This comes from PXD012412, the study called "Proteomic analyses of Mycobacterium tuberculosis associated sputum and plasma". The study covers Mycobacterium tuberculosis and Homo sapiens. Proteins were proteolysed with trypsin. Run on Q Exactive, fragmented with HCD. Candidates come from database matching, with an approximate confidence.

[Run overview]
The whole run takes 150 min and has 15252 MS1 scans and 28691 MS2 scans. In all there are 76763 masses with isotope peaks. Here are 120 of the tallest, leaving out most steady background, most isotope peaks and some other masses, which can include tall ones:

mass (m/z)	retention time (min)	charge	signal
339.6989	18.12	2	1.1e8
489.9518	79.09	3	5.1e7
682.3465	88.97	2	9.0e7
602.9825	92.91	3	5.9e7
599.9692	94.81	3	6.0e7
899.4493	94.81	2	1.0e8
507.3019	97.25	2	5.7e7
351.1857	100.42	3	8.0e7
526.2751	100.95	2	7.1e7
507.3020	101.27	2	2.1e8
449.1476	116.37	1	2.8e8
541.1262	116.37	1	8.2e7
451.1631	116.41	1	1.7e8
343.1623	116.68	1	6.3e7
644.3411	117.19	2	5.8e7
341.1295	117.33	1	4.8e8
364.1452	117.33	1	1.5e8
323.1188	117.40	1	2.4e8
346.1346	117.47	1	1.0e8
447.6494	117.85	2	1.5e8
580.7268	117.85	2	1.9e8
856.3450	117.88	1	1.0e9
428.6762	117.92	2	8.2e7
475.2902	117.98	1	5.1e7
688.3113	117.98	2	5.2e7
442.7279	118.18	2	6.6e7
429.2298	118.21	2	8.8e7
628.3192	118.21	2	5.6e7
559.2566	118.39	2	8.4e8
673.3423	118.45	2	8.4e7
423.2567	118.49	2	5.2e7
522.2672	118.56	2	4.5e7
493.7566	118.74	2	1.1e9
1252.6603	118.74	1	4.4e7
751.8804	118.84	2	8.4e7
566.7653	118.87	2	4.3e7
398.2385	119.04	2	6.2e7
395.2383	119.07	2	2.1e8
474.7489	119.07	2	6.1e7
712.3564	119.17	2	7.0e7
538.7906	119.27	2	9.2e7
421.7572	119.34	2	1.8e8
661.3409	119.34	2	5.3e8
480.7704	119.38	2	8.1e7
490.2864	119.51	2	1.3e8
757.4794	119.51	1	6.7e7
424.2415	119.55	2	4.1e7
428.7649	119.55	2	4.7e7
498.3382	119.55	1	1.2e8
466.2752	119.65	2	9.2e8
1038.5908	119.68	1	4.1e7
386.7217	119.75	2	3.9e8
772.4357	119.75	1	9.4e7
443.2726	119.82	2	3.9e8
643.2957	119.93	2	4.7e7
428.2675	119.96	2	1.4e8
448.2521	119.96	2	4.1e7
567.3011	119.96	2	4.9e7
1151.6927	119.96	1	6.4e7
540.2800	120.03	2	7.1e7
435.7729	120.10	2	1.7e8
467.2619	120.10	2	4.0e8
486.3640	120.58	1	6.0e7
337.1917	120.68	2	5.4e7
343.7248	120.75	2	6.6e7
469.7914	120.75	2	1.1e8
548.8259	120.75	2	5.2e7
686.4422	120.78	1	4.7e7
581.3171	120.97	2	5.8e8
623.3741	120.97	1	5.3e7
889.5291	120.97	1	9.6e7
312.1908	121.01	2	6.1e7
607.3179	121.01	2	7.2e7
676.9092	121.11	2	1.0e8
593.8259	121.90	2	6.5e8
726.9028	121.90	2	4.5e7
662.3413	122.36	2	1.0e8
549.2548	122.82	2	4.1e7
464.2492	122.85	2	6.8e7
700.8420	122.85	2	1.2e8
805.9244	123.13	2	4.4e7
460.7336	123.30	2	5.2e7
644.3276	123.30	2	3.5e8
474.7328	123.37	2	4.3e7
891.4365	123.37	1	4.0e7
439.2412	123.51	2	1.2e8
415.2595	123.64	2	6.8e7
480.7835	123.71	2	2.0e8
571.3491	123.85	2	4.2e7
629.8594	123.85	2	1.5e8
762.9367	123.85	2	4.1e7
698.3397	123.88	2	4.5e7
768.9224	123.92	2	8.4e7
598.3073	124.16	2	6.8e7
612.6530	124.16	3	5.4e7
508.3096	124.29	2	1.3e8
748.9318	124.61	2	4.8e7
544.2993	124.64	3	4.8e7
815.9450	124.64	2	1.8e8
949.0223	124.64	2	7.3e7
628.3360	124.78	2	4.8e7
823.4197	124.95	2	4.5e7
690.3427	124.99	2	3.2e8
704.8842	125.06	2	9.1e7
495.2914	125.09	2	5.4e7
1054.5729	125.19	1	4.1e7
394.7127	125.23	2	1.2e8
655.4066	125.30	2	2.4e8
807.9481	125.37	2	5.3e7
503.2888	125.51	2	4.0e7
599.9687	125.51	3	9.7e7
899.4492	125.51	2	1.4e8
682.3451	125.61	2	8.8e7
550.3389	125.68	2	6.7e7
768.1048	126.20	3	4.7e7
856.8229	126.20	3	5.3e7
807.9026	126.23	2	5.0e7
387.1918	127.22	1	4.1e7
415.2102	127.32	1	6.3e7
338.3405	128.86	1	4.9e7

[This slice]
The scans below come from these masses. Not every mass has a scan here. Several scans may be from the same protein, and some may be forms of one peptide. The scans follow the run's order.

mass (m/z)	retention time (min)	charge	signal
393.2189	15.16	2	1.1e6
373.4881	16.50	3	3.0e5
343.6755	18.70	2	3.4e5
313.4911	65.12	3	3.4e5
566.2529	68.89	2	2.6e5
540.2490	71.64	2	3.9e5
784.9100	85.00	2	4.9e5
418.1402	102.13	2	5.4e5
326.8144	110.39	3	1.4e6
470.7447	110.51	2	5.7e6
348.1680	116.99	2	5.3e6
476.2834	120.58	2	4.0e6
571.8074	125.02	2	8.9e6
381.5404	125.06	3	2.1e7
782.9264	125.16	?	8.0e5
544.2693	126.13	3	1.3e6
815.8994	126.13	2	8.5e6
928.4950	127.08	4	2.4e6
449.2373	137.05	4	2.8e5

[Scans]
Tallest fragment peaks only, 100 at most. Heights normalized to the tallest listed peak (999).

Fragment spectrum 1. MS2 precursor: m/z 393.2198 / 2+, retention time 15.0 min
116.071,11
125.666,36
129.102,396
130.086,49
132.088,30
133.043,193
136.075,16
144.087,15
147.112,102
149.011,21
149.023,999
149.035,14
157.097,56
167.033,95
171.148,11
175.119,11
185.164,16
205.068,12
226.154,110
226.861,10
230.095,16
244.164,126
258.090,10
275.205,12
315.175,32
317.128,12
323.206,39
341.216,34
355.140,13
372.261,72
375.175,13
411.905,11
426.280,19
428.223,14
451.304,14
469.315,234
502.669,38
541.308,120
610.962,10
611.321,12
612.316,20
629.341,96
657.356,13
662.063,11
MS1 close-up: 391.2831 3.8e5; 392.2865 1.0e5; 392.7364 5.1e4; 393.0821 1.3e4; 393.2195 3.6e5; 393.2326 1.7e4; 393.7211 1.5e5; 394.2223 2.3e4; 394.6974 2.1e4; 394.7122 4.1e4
Interpreted peaks: 147.112 -> y1 +K, 275.205 -> y2 +K, 372.261 -> y3 +P, 469.315 -> y4 +P, 629.341 -> y5 +C[+57.0215], 315.175 -> y5 2+, 157.097 -> b2 +GV, 317.128 -> b3 +C[+57.0215], 130.086 -> y1-NH3, 451.304 -> y4-H2O, 612.316 -> y5-NH3, 129.102 -> a2, 323.206 -> internal PPK, 355.140 -> internal C[+57.0215]PP, 133.043 -> imm(C(cam))
Putative IDs: {"GVC[+57.0215]PPKK": "99%"}

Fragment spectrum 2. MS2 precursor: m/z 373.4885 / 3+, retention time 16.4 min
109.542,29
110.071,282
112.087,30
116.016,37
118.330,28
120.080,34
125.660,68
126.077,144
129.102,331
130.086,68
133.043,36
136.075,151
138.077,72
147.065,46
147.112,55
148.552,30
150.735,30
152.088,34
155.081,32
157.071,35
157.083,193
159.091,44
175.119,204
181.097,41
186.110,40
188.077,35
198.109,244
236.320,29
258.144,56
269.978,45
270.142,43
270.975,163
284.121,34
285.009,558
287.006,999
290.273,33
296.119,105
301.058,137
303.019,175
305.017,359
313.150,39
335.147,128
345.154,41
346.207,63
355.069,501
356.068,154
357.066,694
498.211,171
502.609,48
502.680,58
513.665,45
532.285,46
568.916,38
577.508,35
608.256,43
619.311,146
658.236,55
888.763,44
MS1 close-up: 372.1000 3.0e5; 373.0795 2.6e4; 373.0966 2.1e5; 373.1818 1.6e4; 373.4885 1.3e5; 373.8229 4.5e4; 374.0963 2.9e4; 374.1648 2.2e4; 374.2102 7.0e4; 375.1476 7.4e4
Interpreted peaks: 175.119 -> y1 +R, 335.147 -> y2 +C[+57.0215], 498.211 -> y3 +Y, 658.236 -> y4 +C[+57.0215], 112.087 -> imm(R-NH3), 133.043 -> imm(C(cam)), 136.075 -> imm(Y)
Putative IDs: {"KNM[+15.9949]AC[+57.0215]YC[+57.0215]R": "90%"}

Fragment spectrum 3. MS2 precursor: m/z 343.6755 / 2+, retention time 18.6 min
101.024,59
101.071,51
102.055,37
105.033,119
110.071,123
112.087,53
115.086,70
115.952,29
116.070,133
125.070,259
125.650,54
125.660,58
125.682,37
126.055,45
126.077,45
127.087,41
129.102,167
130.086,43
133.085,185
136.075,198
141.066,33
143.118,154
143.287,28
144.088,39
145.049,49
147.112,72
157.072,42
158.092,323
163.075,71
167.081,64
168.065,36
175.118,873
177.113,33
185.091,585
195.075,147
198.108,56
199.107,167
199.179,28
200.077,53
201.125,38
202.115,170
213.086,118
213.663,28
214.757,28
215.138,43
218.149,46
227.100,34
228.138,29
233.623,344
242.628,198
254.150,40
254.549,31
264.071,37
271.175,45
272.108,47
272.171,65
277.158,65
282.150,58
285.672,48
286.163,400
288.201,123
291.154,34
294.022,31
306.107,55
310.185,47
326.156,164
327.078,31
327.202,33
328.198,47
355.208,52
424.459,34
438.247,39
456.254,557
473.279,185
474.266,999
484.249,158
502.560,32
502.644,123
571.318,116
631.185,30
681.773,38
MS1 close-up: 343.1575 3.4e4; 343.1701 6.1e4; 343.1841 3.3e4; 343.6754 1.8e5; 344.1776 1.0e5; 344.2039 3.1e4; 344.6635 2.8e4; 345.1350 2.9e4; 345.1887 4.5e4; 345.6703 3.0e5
Interpreted peaks: 147.112 -> y1 +K, 218.149 -> y2 +A, 474.266 -> y5 +AAN, 571.318 -> y6 +P, 286.163 -> y6 2+, 213.086 -> b2 +DP, 129.102 -> y1-H2O, 130.086 -> y1-NH3, 201.125 -> y2-NH3, 195.075 -> b2-H2O, 185.091 -> a2
Putative IDs: {"DPAANAK": "90%"}

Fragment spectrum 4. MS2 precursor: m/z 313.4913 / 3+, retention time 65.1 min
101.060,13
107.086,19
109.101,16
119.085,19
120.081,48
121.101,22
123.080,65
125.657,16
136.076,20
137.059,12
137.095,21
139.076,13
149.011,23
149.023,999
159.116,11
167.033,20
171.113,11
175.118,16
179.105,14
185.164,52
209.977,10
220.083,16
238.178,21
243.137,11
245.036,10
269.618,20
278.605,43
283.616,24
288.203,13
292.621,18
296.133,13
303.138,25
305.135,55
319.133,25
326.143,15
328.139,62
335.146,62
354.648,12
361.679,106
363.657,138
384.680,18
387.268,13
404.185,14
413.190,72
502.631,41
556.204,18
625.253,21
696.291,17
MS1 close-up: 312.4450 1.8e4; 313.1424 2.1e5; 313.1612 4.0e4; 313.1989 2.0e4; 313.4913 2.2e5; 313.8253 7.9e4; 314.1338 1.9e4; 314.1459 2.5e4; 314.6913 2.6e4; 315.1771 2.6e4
Interpreted peaks: 175.118 -> y1 +R, 288.203 -> y2 +I, 292.621 -> y4 2+ +E[+37.9469]E, 328.139 -> y5 2+ +A, 384.680 -> y6 2+ +L, 413.190 -> y7 2+ +G, 171.113 -> b2 +IG, 283.616 -> y4-H2O 2+, 319.133 -> y5-H2O 2+, 404.185 -> y7-H2O 2+
Putative IDs: {"IGLAEEIR + a calcium ion in place of two protons (+37.947 Da) (site open)": "40%"}

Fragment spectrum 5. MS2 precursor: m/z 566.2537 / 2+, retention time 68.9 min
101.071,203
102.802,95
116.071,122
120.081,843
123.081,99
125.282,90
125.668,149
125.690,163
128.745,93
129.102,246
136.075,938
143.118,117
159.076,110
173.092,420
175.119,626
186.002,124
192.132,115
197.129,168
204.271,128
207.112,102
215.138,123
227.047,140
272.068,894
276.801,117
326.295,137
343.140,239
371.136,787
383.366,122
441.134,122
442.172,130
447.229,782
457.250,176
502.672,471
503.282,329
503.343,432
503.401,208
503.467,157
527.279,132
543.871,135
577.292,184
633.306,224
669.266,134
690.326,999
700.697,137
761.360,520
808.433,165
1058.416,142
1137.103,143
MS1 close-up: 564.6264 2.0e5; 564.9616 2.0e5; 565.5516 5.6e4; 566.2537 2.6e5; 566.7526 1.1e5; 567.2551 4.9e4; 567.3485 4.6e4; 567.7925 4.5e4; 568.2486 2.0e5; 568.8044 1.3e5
Interpreted peaks: 175.119 -> y1 +R, 447.229 -> y4 +GSQ, 633.306 -> y5 +W, 690.326 -> y6 +G, 761.360 -> y7 +A, 272.068 -> b2 +C[+39.9949]Q, 371.136 -> b3 +V, 442.172 -> b4 +A, 343.140 -> a3, 101.071 -> imm(Q)
Putative IDs: {"C[+39.9949]QVAGWGSQR": "75%"}

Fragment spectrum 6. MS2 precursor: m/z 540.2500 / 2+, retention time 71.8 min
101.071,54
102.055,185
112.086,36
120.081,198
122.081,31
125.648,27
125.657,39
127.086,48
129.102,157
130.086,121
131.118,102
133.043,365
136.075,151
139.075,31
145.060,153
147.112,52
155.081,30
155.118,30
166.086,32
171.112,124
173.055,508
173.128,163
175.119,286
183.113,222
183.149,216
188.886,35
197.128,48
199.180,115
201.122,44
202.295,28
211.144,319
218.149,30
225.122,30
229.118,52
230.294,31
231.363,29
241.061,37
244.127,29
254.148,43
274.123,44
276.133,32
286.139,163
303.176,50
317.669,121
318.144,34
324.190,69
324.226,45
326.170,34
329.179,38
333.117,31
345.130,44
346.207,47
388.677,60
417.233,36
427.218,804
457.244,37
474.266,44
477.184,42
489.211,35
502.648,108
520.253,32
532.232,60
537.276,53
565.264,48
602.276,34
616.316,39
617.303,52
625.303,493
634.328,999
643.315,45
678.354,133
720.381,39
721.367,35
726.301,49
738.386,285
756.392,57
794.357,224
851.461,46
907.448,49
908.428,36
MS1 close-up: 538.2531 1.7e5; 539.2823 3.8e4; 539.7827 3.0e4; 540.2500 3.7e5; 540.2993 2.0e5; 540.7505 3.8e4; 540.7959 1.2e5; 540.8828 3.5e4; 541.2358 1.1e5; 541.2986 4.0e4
Interpreted peaks: 175.119 -> y1 +R, 634.328 -> y5, 317.669 -> y5 2+, 794.357 -> y6 +C[+57.0215], 907.448 -> y7 +I, 173.055 -> b1 +[+43.0058]-E, 286.139 -> b2 +I, 602.276 -> b4 +C[+57.0215]R, 616.316 -> y5-H2O, 617.303 -> y5-NH3, 388.677 -> y6-H2O 2+, 145.060 -> a1, 102.055 -> imm(E), 112.086 -> imm(R-NH3), 133.043 -> imm(C(cam))
Putative IDs: {"[+43.0058]-EIC[+57.0215]RDTSR": "75%"}

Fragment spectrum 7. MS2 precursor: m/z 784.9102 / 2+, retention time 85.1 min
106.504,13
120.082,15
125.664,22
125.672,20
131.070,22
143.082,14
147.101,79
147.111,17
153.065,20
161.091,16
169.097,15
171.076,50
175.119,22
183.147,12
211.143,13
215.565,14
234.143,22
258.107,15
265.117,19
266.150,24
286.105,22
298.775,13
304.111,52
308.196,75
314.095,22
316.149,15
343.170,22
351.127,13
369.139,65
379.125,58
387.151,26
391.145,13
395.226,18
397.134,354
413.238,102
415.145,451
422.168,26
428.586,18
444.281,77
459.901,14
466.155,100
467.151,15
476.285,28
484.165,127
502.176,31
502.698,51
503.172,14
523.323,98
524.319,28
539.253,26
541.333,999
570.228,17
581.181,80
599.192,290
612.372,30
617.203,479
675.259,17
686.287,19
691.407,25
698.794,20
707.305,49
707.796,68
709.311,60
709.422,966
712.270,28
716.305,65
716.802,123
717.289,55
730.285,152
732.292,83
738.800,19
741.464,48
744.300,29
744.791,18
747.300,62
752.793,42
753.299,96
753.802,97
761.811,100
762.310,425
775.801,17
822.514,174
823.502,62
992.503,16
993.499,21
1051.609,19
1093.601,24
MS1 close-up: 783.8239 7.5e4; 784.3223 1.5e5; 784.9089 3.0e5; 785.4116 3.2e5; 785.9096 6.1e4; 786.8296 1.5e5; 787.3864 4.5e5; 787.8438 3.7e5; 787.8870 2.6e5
Interpreted peaks: 147.111 -> y1 +K, 234.143 -> y2 +S, 444.281 -> y4 +PL, 541.333 -> y5 +P, 612.372 -> y6 +A, 709.422 -> y7 +P, 822.514 -> y8 +I, 523.323 -> y5-H2O, 691.407 -> y7-H2O, 314.095 -> b3-NH3, 415.145 -> b4-NH3, 502.176 -> b5-NH3, 617.203 -> b6-NH3, 730.285 -> b7-NH3, 169.097 -> internal PA, 183.147 -> internal IP-CO, 211.143 -> internal IP, 266.150 -> internal PAP, 286.105 -> internal DST-H2O, 304.111 -> internal DST, 308.196 -> internal PPL, 316.149 -> internal SDL, 391.145 -> internal DSTS, 395.226 -> internal PPLS, 476.285 -> internal PAPPL
Putative IDs: {"QDSTSDLIPAPPLSK": "99%"}

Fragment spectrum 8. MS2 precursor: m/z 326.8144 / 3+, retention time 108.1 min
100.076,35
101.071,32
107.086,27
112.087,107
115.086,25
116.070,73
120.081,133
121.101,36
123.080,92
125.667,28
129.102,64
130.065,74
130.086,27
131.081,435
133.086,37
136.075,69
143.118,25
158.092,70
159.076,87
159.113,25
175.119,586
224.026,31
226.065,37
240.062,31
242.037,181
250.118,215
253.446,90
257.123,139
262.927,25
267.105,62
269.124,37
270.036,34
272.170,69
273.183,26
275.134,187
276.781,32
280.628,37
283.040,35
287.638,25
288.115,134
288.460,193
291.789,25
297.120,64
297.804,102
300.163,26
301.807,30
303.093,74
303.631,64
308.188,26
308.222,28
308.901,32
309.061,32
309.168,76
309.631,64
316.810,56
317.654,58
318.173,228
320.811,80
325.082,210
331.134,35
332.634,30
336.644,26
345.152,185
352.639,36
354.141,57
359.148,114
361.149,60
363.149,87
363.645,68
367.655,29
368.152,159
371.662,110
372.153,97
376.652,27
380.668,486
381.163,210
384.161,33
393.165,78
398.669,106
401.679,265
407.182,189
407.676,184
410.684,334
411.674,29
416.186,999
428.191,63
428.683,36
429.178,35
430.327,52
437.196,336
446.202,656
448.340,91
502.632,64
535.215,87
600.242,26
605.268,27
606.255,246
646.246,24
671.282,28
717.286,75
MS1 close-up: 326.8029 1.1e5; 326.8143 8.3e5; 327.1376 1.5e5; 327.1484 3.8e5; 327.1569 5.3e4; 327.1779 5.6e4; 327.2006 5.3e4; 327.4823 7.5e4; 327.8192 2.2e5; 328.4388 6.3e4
Interpreted peaks: 175.119 -> y1 +R, 297.120 -> y5 2+, 361.149 -> y6 2+ +Q, 410.684 -> y7 2+ +V, 446.202 -> y8 2+ +A, 297.804 -> y8 3+, 159.076 -> b2 +SA, 158.092 -> y1-NH3, 325.082 -> y2-NH3, 288.115 -> y5-H2O 2+, 352.639 -> y6-NH3 2+, 401.679 -> y7-H2O 2+, 437.196 -> y8-H2O 2+, 131.081 -> a2, 320.811 -> p-H2O 3+, 101.071 -> imm(Q), 112.087 -> imm(R-NH3)
Putative IDs: {"SAVQGPPER with a calcium ion in place of two protons (+37.947 Da); the site is not settled": "90%"}

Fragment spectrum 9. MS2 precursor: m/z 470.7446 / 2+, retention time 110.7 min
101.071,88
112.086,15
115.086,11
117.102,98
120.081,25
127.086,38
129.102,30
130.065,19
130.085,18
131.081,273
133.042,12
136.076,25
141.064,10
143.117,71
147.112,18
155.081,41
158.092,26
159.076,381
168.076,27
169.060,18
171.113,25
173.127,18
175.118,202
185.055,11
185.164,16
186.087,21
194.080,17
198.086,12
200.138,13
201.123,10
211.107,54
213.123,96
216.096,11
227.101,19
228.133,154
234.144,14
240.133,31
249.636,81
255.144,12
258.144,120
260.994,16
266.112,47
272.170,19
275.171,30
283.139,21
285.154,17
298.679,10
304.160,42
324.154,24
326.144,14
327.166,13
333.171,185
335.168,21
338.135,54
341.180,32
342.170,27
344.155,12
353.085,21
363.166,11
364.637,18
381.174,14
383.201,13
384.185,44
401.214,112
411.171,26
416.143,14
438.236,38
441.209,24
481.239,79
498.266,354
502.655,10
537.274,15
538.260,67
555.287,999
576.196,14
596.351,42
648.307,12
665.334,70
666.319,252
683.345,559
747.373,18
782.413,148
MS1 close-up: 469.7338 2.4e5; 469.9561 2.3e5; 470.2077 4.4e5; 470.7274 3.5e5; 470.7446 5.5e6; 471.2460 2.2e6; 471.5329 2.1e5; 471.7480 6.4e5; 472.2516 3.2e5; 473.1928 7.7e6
Interpreted peaks: 175.118 -> y1 +R, 304.160 -> y2 +E, 401.214 -> y3 +P, 498.266 -> y4 +P, 249.636 -> y4 2+, 555.287 -> y5 +G, 683.345 -> y6 +Q, 782.413 -> y7 +V, 159.076 -> b2 +SA, 258.144 -> b3 +V, 158.092 -> y1-NH3, 383.201 -> y3-H2O, 384.185 -> y3-NH3, 481.239 -> y4-NH3, 537.274 -> y5-H2O, 538.260 -> y5-NH3, 665.334 -> y6-H2O, 666.319 -> y6-NH3, 333.171 -> y6-H2O 2+, 141.064 -> b2-H2O, 240.133 -> b3-H2O, 131.081 -> a2, 127.086 -> internal GP-CO, 143.117 -> internal AV-CO, 155.081 -> internal GP, 171.113 -> internal AV, 186.087 -> internal QG, 200.138 -> internal VQ-CO, 227.101 -> internal PE, 228.133 -> internal VQ, 283.139 -> internal QGP, 285.154 -> internal VQG, 324.154 -> internal PPE, 381.174 -> internal GPPE, 101.071 -> imm(Q), 112.086 -> imm(R-NH3)
Putative IDs: {"SAVQGPPER": "99%"}

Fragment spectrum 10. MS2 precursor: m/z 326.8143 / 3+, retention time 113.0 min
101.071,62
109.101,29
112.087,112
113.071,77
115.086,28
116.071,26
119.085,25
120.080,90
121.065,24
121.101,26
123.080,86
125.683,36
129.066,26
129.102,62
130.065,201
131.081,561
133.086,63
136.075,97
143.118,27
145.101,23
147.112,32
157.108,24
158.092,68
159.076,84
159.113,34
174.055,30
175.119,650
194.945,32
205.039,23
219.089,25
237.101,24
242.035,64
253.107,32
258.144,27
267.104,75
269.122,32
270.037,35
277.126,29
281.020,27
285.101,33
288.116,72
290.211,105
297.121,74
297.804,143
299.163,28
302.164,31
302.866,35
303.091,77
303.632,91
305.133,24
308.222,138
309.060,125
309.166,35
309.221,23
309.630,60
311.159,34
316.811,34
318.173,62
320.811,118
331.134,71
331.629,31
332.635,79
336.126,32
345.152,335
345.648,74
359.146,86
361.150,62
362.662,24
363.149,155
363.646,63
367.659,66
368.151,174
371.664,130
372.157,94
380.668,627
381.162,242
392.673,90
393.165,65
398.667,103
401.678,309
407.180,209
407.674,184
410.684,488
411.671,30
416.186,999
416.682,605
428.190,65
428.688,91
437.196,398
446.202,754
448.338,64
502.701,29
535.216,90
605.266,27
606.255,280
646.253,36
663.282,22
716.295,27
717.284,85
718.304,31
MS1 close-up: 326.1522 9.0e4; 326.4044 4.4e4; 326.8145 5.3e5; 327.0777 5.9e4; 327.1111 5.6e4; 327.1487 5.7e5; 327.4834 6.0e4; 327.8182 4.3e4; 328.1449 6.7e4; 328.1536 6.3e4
The same precursor as scan 8, but 5 min later. Shared peaks include that scan's b2, y1, y5 2+, y6 2+, y7 2+, y8 2+ and y8 3+.
Interpreted peaks: 175.119 -> y1 +R, 297.121 -> y5 2+, 361.150 -> y6 2+ +Q, 410.684 -> y7 2+ +V, 446.202 -> y8 2+ +A, 297.804 -> y8 3+, 159.076 -> b2 +SA, 258.144 -> b3 +V, 157.108 -> y1-H2O, 158.092 -> y1-NH3, 288.116 -> y5-H2O 2+, 401.678 -> y7-H2O 2+, 437.196 -> y8-H2O 2+, 131.081 -> a2, 320.811 -> p-H2O 3+, 101.071 -> imm(Q), 112.087 -> imm(R-NH3)
Putative IDs: {"SAVQGPPER with a calcium ion in place of two protons (+37.947 Da); the site is not settled": "90%"}

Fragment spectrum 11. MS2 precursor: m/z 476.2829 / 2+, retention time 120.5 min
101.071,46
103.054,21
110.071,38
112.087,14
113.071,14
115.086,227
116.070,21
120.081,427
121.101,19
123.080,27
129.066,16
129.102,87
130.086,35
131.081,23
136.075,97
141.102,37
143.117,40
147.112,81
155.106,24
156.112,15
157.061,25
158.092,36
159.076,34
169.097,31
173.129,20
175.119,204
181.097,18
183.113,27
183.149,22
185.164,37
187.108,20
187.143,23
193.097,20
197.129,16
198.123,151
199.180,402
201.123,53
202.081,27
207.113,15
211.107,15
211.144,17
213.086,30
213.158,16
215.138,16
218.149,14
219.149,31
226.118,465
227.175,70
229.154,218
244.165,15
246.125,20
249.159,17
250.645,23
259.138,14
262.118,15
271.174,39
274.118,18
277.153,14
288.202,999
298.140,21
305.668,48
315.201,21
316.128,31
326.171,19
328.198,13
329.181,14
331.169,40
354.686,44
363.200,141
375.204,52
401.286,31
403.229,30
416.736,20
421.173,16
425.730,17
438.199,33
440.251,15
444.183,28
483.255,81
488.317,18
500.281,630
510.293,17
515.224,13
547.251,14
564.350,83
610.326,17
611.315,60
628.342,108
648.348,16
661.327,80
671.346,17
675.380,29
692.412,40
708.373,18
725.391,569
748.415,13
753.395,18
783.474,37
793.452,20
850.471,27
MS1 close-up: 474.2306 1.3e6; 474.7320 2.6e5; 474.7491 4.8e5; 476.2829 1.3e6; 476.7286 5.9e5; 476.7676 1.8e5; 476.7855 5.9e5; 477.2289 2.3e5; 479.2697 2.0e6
Interpreted peaks: 175.119 -> y1 +R, 288.202 -> y2 +L, 403.229 -> y3 +D, 500.281 -> y4 +P, 250.645 -> y4 2+, 628.342 -> y5 +Q, 725.391 -> y6 +P, 363.200 -> y6 2+, 227.175 -> b2 +LL, 158.092 -> y1-NH3, 271.174 -> y2-NH3, 483.255 -> y4-NH3, 610.326 -> y5-H2O, 611.315 -> y5-NH3, 305.668 -> y5-H2O 2+, 708.373 -> y6-NH3, 354.686 -> y6-NH3 2+, 199.180 -> a2, 183.149 -> internal LP-CO, 198.123 -> internal PQ-CO, 211.144 -> internal LP, 213.086 -> internal PD, 226.118 -> internal PQ, 326.171 -> internal PDL, 438.199 -> internal PQPD, 101.071 -> imm(Q), 112.087 -> imm(R-NH3)
Putative IDs: {"LLPQPDLR": "50%", "LIPQPDLR": "50%"}
The sequence fits with Ile and with Leu.

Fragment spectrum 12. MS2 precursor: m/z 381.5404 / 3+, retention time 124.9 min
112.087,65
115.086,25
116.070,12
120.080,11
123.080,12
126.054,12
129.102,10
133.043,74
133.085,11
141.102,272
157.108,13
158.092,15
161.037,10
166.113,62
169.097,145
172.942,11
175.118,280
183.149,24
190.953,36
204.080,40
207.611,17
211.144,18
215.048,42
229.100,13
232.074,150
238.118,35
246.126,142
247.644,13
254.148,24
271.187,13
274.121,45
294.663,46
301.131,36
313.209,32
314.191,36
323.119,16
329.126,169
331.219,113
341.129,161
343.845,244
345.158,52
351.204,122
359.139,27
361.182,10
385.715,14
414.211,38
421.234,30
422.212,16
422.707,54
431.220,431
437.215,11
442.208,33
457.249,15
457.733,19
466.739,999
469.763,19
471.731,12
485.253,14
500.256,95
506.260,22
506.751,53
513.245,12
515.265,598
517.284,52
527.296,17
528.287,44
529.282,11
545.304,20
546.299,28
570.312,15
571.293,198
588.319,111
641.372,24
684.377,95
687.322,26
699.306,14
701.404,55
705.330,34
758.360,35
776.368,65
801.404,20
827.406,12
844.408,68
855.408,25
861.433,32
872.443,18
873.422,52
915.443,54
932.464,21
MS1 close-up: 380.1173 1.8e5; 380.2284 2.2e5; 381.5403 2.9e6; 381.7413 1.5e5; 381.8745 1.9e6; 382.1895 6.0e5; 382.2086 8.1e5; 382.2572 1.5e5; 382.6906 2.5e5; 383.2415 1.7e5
Interpreted peaks: 175.118 -> y1 +R, 331.219 -> y2 +R, 166.113 -> y2 2+, 517.284 -> y4 +GE, 588.319 -> y5 +A, 294.663 -> y5 2+, 701.404 -> y6 +I, 351.204 -> y6 2+, 861.433 -> y7 +C[+57.0215], 431.220 -> y7 2+, 932.464 -> y8 +A, 466.739 -> y8 2+, 515.265 -> y9 2+ +P, 343.845 -> y9 3+, 211.144 -> b2 +IP, 442.208 -> b4 +AC[+57.0215], 157.108 -> y1-H2O, 158.092 -> y1-NH3, 313.209 -> y2-H2O, 314.191 -> y2-NH3, 500.256 -> y4-NH3, 570.312 -> y5-H2O, 571.293 -> y5-NH3, 684.377 -> y6-NH3, 844.408 -> y7-NH3, 422.212 -> y7-H2O 2+, 422.707 -> y7-NH3 2+, 915.443 -> y8-NH3, 457.733 -> y8-H2O 2+, 506.260 -> y9-H2O 2+, 506.751 -> y9-NH3 2+, 183.149 -> a2, 141.102 -> internal PA-CO, 169.097 -> internal PA, 204.080 -> internal AC[+57.0215]-CO, 232.074 -> internal AC[+57.0215], 246.126 -> internal C[+57.0215]I-CO, 274.121 -> internal C[+57.0215]I, 329.126 -> internal PAC[+57.0215], 345.158 -> internal AC[+57.0215]I, 414.211 -> internal AGER, 513.245 -> internal PAC[+57.0215]IA, 112.087 -> imm(R-NH3), 133.043 -> imm(C(cam))
Putative IDs: {"IPAC[+57.0215]IAGERR": "99%"}

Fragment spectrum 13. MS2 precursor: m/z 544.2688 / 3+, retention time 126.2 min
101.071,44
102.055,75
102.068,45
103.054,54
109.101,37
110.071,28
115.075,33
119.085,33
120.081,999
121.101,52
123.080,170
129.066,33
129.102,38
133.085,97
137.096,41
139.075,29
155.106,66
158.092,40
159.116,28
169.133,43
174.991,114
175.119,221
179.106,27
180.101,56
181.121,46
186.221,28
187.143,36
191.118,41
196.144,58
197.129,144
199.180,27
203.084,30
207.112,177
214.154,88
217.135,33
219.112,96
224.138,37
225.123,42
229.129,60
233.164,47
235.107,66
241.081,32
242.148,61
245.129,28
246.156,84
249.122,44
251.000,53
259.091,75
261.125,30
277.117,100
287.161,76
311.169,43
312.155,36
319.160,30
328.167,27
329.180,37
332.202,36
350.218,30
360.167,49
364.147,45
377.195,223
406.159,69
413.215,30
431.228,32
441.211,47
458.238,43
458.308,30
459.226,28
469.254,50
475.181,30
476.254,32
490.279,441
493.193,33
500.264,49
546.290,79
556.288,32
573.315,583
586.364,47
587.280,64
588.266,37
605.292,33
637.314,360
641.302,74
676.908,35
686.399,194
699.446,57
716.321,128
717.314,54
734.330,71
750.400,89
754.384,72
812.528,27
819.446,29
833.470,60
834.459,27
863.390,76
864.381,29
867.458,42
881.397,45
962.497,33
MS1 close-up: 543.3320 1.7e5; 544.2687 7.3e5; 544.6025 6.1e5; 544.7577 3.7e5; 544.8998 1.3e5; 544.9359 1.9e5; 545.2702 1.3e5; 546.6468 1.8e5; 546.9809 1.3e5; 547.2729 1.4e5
Interpreted peaks: 175.119 -> y1 +R, 246.156 -> y2 +A, 377.195 -> y3 +M, 490.279 -> y4 +L, 637.314 -> y5 +M[+15.9949], 319.160 -> y5 2+, 750.400 -> y6 +I, 242.148 -> b2 +QL, 329.180 -> b3 +S, 476.254 -> b4 +F, 605.292 -> b5 +E, 734.330 -> b6 +E, 881.397 -> b7 +F, 158.092 -> y1-NH3, 229.129 -> y2-NH3, 360.167 -> y3-NH3, 573.315 -> y5-CH4SO, 287.161 -> y5-CH4SO 2+, 686.399 -> y6-CH4SO, 833.470 -> y7-CH4SO, 224.138 -> b2-H2O, 225.123 -> b2-NH3, 311.169 -> b3-H2O, 312.155 -> b3-NH3, 458.238 -> b4-H2O, 459.226 -> b4-NH3, 587.280 -> b5-H2O, 588.266 -> b5-NH3, 716.321 -> b6-H2O, 717.314 -> b6-NH3, 863.390 -> b7-H2O, 864.381 -> b7-NH3, 101.071 -> a1, 214.154 -> a2, 203.084 -> internal MA, 207.112 -> internal SF-CO, 217.135 -> internal LM-CO, 235.107 -> internal SF, 241.081 -> internal EE-H2O, 245.129 -> internal LM, 249.122 -> internal FE-CO, 259.091 -> internal EE, 261.125 -> internal IM[+15.9949], 277.117 -> internal FE, 364.147 -> internal SFE, 406.159 -> internal FEE, 493.193 -> internal SFEE, 102.055 -> imm(E), 120.081 -> imm(F)
Putative IDs: {"QLSFEEFIM[+15.9949]LMAR": "99%"}
Another precursor seems to contribute: HLVPGAPFLLQALVR [z=3] - 350.218 -> b3, 458.308 -> y4, 586.364 -> y5, 699.446 -> y6, 812.528 -> y7, 819.446 -> b8

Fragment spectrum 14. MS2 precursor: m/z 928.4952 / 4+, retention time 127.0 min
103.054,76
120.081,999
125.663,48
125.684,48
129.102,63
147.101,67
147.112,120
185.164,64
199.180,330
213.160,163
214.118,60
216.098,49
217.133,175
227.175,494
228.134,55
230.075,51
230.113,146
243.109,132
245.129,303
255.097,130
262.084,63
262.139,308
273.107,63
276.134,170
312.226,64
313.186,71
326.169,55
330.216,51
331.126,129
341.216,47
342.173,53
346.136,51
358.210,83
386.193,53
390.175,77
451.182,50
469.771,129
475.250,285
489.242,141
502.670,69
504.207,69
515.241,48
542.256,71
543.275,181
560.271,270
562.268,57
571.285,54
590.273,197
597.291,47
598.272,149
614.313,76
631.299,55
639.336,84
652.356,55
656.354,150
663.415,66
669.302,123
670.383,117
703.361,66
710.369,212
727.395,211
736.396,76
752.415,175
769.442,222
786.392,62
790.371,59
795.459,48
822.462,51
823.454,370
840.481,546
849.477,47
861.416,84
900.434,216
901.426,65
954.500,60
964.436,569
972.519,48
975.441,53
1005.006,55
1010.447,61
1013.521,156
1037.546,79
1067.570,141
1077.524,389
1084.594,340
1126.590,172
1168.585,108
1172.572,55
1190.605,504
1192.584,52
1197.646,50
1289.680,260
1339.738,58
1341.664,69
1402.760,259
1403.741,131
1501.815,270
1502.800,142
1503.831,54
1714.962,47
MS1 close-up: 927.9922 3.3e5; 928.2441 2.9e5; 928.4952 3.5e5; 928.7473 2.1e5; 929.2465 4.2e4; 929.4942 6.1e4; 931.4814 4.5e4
Interpreted peaks: 147.112 -> y1 +K, 262.139 -> y2 +D, 475.250 -> y4 +NV, 590.273 -> y5 +D, 703.361 -> y6 +L, 964.436 -> y8 +NM[+15.9949], 1077.524 -> y9 +L, 1190.605 -> y10 +L, 1289.680 -> y11 +V, 1402.760 -> y12 +L, 1501.815 -> y13 +V, 227.175 -> b2 +IL, 670.383 -> b6, 769.442 -> b7 +V, 840.481 -> b8 +A, 1084.594 -> b10 +PF, 129.102 -> y1-H2O, 786.392 -> y7-CH4SO, 900.434 -> y8-CH4SO, 1013.521 -> y9-CH4SO, 652.356 -> b6-H2O, 752.415 -> b7-NH3, 822.462 -> b8-H2O, 823.454 -> b8-NH3, 1067.570 -> b10-NH3, 199.180 -> a2, 185.164 -> internal VL-CO, 213.160 -> internal VL, 214.118 -> internal NV, 216.098 -> internal NT, 217.133 -> internal PF-CO, 228.134 -> internal LN, 230.075 -> internal DN, 243.109 -> internal QN, 245.129 -> internal PF, 262.084 -> internal NM[+15.9949], 276.134 -> internal FQ, 312.226 -> internal VVL, 313.186 -> internal NVV, 331.126 -> internal NTD, 341.216 -> internal LLN, 358.210 -> internal PFI, 390.175 -> internal FQN, 451.182 -> internal SDFT, 489.242 -> internal FQNV, 560.271 -> internal PFISD, 120.081 -> imm(F)
Putative IDs: {"ILLNTDVAPFISDFTAFQNVVLVLLNM[+15.9949]LDNVDK as its M+3 isotope": "98%"}

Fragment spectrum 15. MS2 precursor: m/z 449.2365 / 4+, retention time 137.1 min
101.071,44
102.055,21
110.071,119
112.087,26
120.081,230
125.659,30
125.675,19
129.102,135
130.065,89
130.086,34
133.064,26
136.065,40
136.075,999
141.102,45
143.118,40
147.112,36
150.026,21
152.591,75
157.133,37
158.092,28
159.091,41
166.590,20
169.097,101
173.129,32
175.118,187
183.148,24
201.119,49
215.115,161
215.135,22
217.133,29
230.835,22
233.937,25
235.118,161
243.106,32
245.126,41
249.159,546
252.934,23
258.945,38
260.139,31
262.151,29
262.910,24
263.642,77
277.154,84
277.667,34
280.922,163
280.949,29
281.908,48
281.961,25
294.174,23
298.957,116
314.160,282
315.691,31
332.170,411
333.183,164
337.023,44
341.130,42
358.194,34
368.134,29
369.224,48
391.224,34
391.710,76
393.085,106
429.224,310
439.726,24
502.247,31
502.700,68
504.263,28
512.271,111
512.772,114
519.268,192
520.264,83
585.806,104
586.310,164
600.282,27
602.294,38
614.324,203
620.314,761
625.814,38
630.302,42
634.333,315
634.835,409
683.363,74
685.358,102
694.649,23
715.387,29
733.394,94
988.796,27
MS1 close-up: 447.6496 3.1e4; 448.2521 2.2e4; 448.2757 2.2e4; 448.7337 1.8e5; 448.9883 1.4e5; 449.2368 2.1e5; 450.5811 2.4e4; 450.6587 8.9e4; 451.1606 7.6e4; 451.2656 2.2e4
Interpreted peaks: 175.118 -> y1 +R, 369.224 -> y3 +PP, 391.224 -> y6 2+ +QQR, 512.271 -> y8 2+ +QN, 585.806 -> y9 2+ +F, 634.333 -> y10 2+ +P, 235.118 -> b2 +HP, 332.170 -> b3 +P, 166.590 -> b3 2+, 429.224 -> b4 +P, 215.115 -> b4 2+, 263.642 -> b5 2+ +P, 158.092 -> y1-NH3, 439.726 -> y7-NH3 2+, 314.160 -> b3-H2O, 101.071 -> imm(Q), 110.071 -> imm(H), 112.087 -> imm(R-NH3), 120.081 -> imm(F), 512.772 -> y8 2+ M+1, 586.310 -> y9 2+ M+1, 634.835 -> y10 2+ M+1
Putative IDs: {"HPPPPPFQNQQRPPR as its M+1 isotope": "45%", "HPPPPPFQN[+0.9840]QQRPPR": "25%", "HPPPPPFQ[+0.9840]NQQRPPR": "10%"}

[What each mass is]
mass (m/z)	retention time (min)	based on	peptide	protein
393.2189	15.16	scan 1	GVC[+57.0215]PPKK	SLPI
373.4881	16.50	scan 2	KNM[+15.9949]AC[+57.0215]YC[+57.0215]R	DEFA1
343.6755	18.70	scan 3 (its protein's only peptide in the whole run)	DPAANAK	Uncharacterized protein (A0A655AR51) (rests on one peptide)
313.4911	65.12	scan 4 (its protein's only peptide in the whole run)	IGLAEEIR with a calcium ion in place of two protons (+37.947 Da) (unlocalised) (only a guess)	ACACA, if the peptide is right (rests on one peptide)
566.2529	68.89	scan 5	C[+39.9949]QVAGWGSQR (uncertain)	AZU1, if the peptide is right
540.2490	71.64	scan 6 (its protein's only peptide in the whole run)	[+43.0058]-EIC[+57.0215]RDTSR (uncertain)	USP19, if the peptide is right (rests on one peptide)
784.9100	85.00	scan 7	QDSTSDLIPAPPLSK	LCN2
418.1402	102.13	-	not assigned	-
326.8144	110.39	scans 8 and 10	SAVQGPPER + a calcium ion in place of two protons (+37.947 Da) (site open)	IGHA1 (or a close relative)
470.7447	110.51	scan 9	SAVQGPPER	IGHA1 (or a close relative)
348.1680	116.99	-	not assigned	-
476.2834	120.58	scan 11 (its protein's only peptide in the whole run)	LLPQPDLR (I or L uncertain)	LRG1 (or a close relative) (rests on one peptide)
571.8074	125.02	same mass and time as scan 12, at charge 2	IPAC[+57.0215]IAGERR	DEFA1 (or a close relative)
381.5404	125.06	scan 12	IPAC[+57.0215]IAGERR	DEFA1 (or a close relative)
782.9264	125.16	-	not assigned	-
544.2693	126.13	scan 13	QLSFEEFIM[+15.9949]LMAR	S100A9
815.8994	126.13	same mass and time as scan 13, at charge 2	QLSFEEFIM[+15.9949]LMAR	S100A9
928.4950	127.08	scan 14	ILLNTDVAPFISDFTAFQNVVLVLLNM[+15.9949]LDNVDK as its M+3 isotope	LEG1
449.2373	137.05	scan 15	HPPPPPFQNQQRPPR as its M+1 isotope (only a guess)	PRR4, if the peptide is right

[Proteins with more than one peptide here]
- Scans 2 and 12: 2 peptides of Neutrophil defensin 1 (DEFA1, P59665). These scans cover residues 62-79 of its 94 residues. 1 of the peptides could also come from a close relative.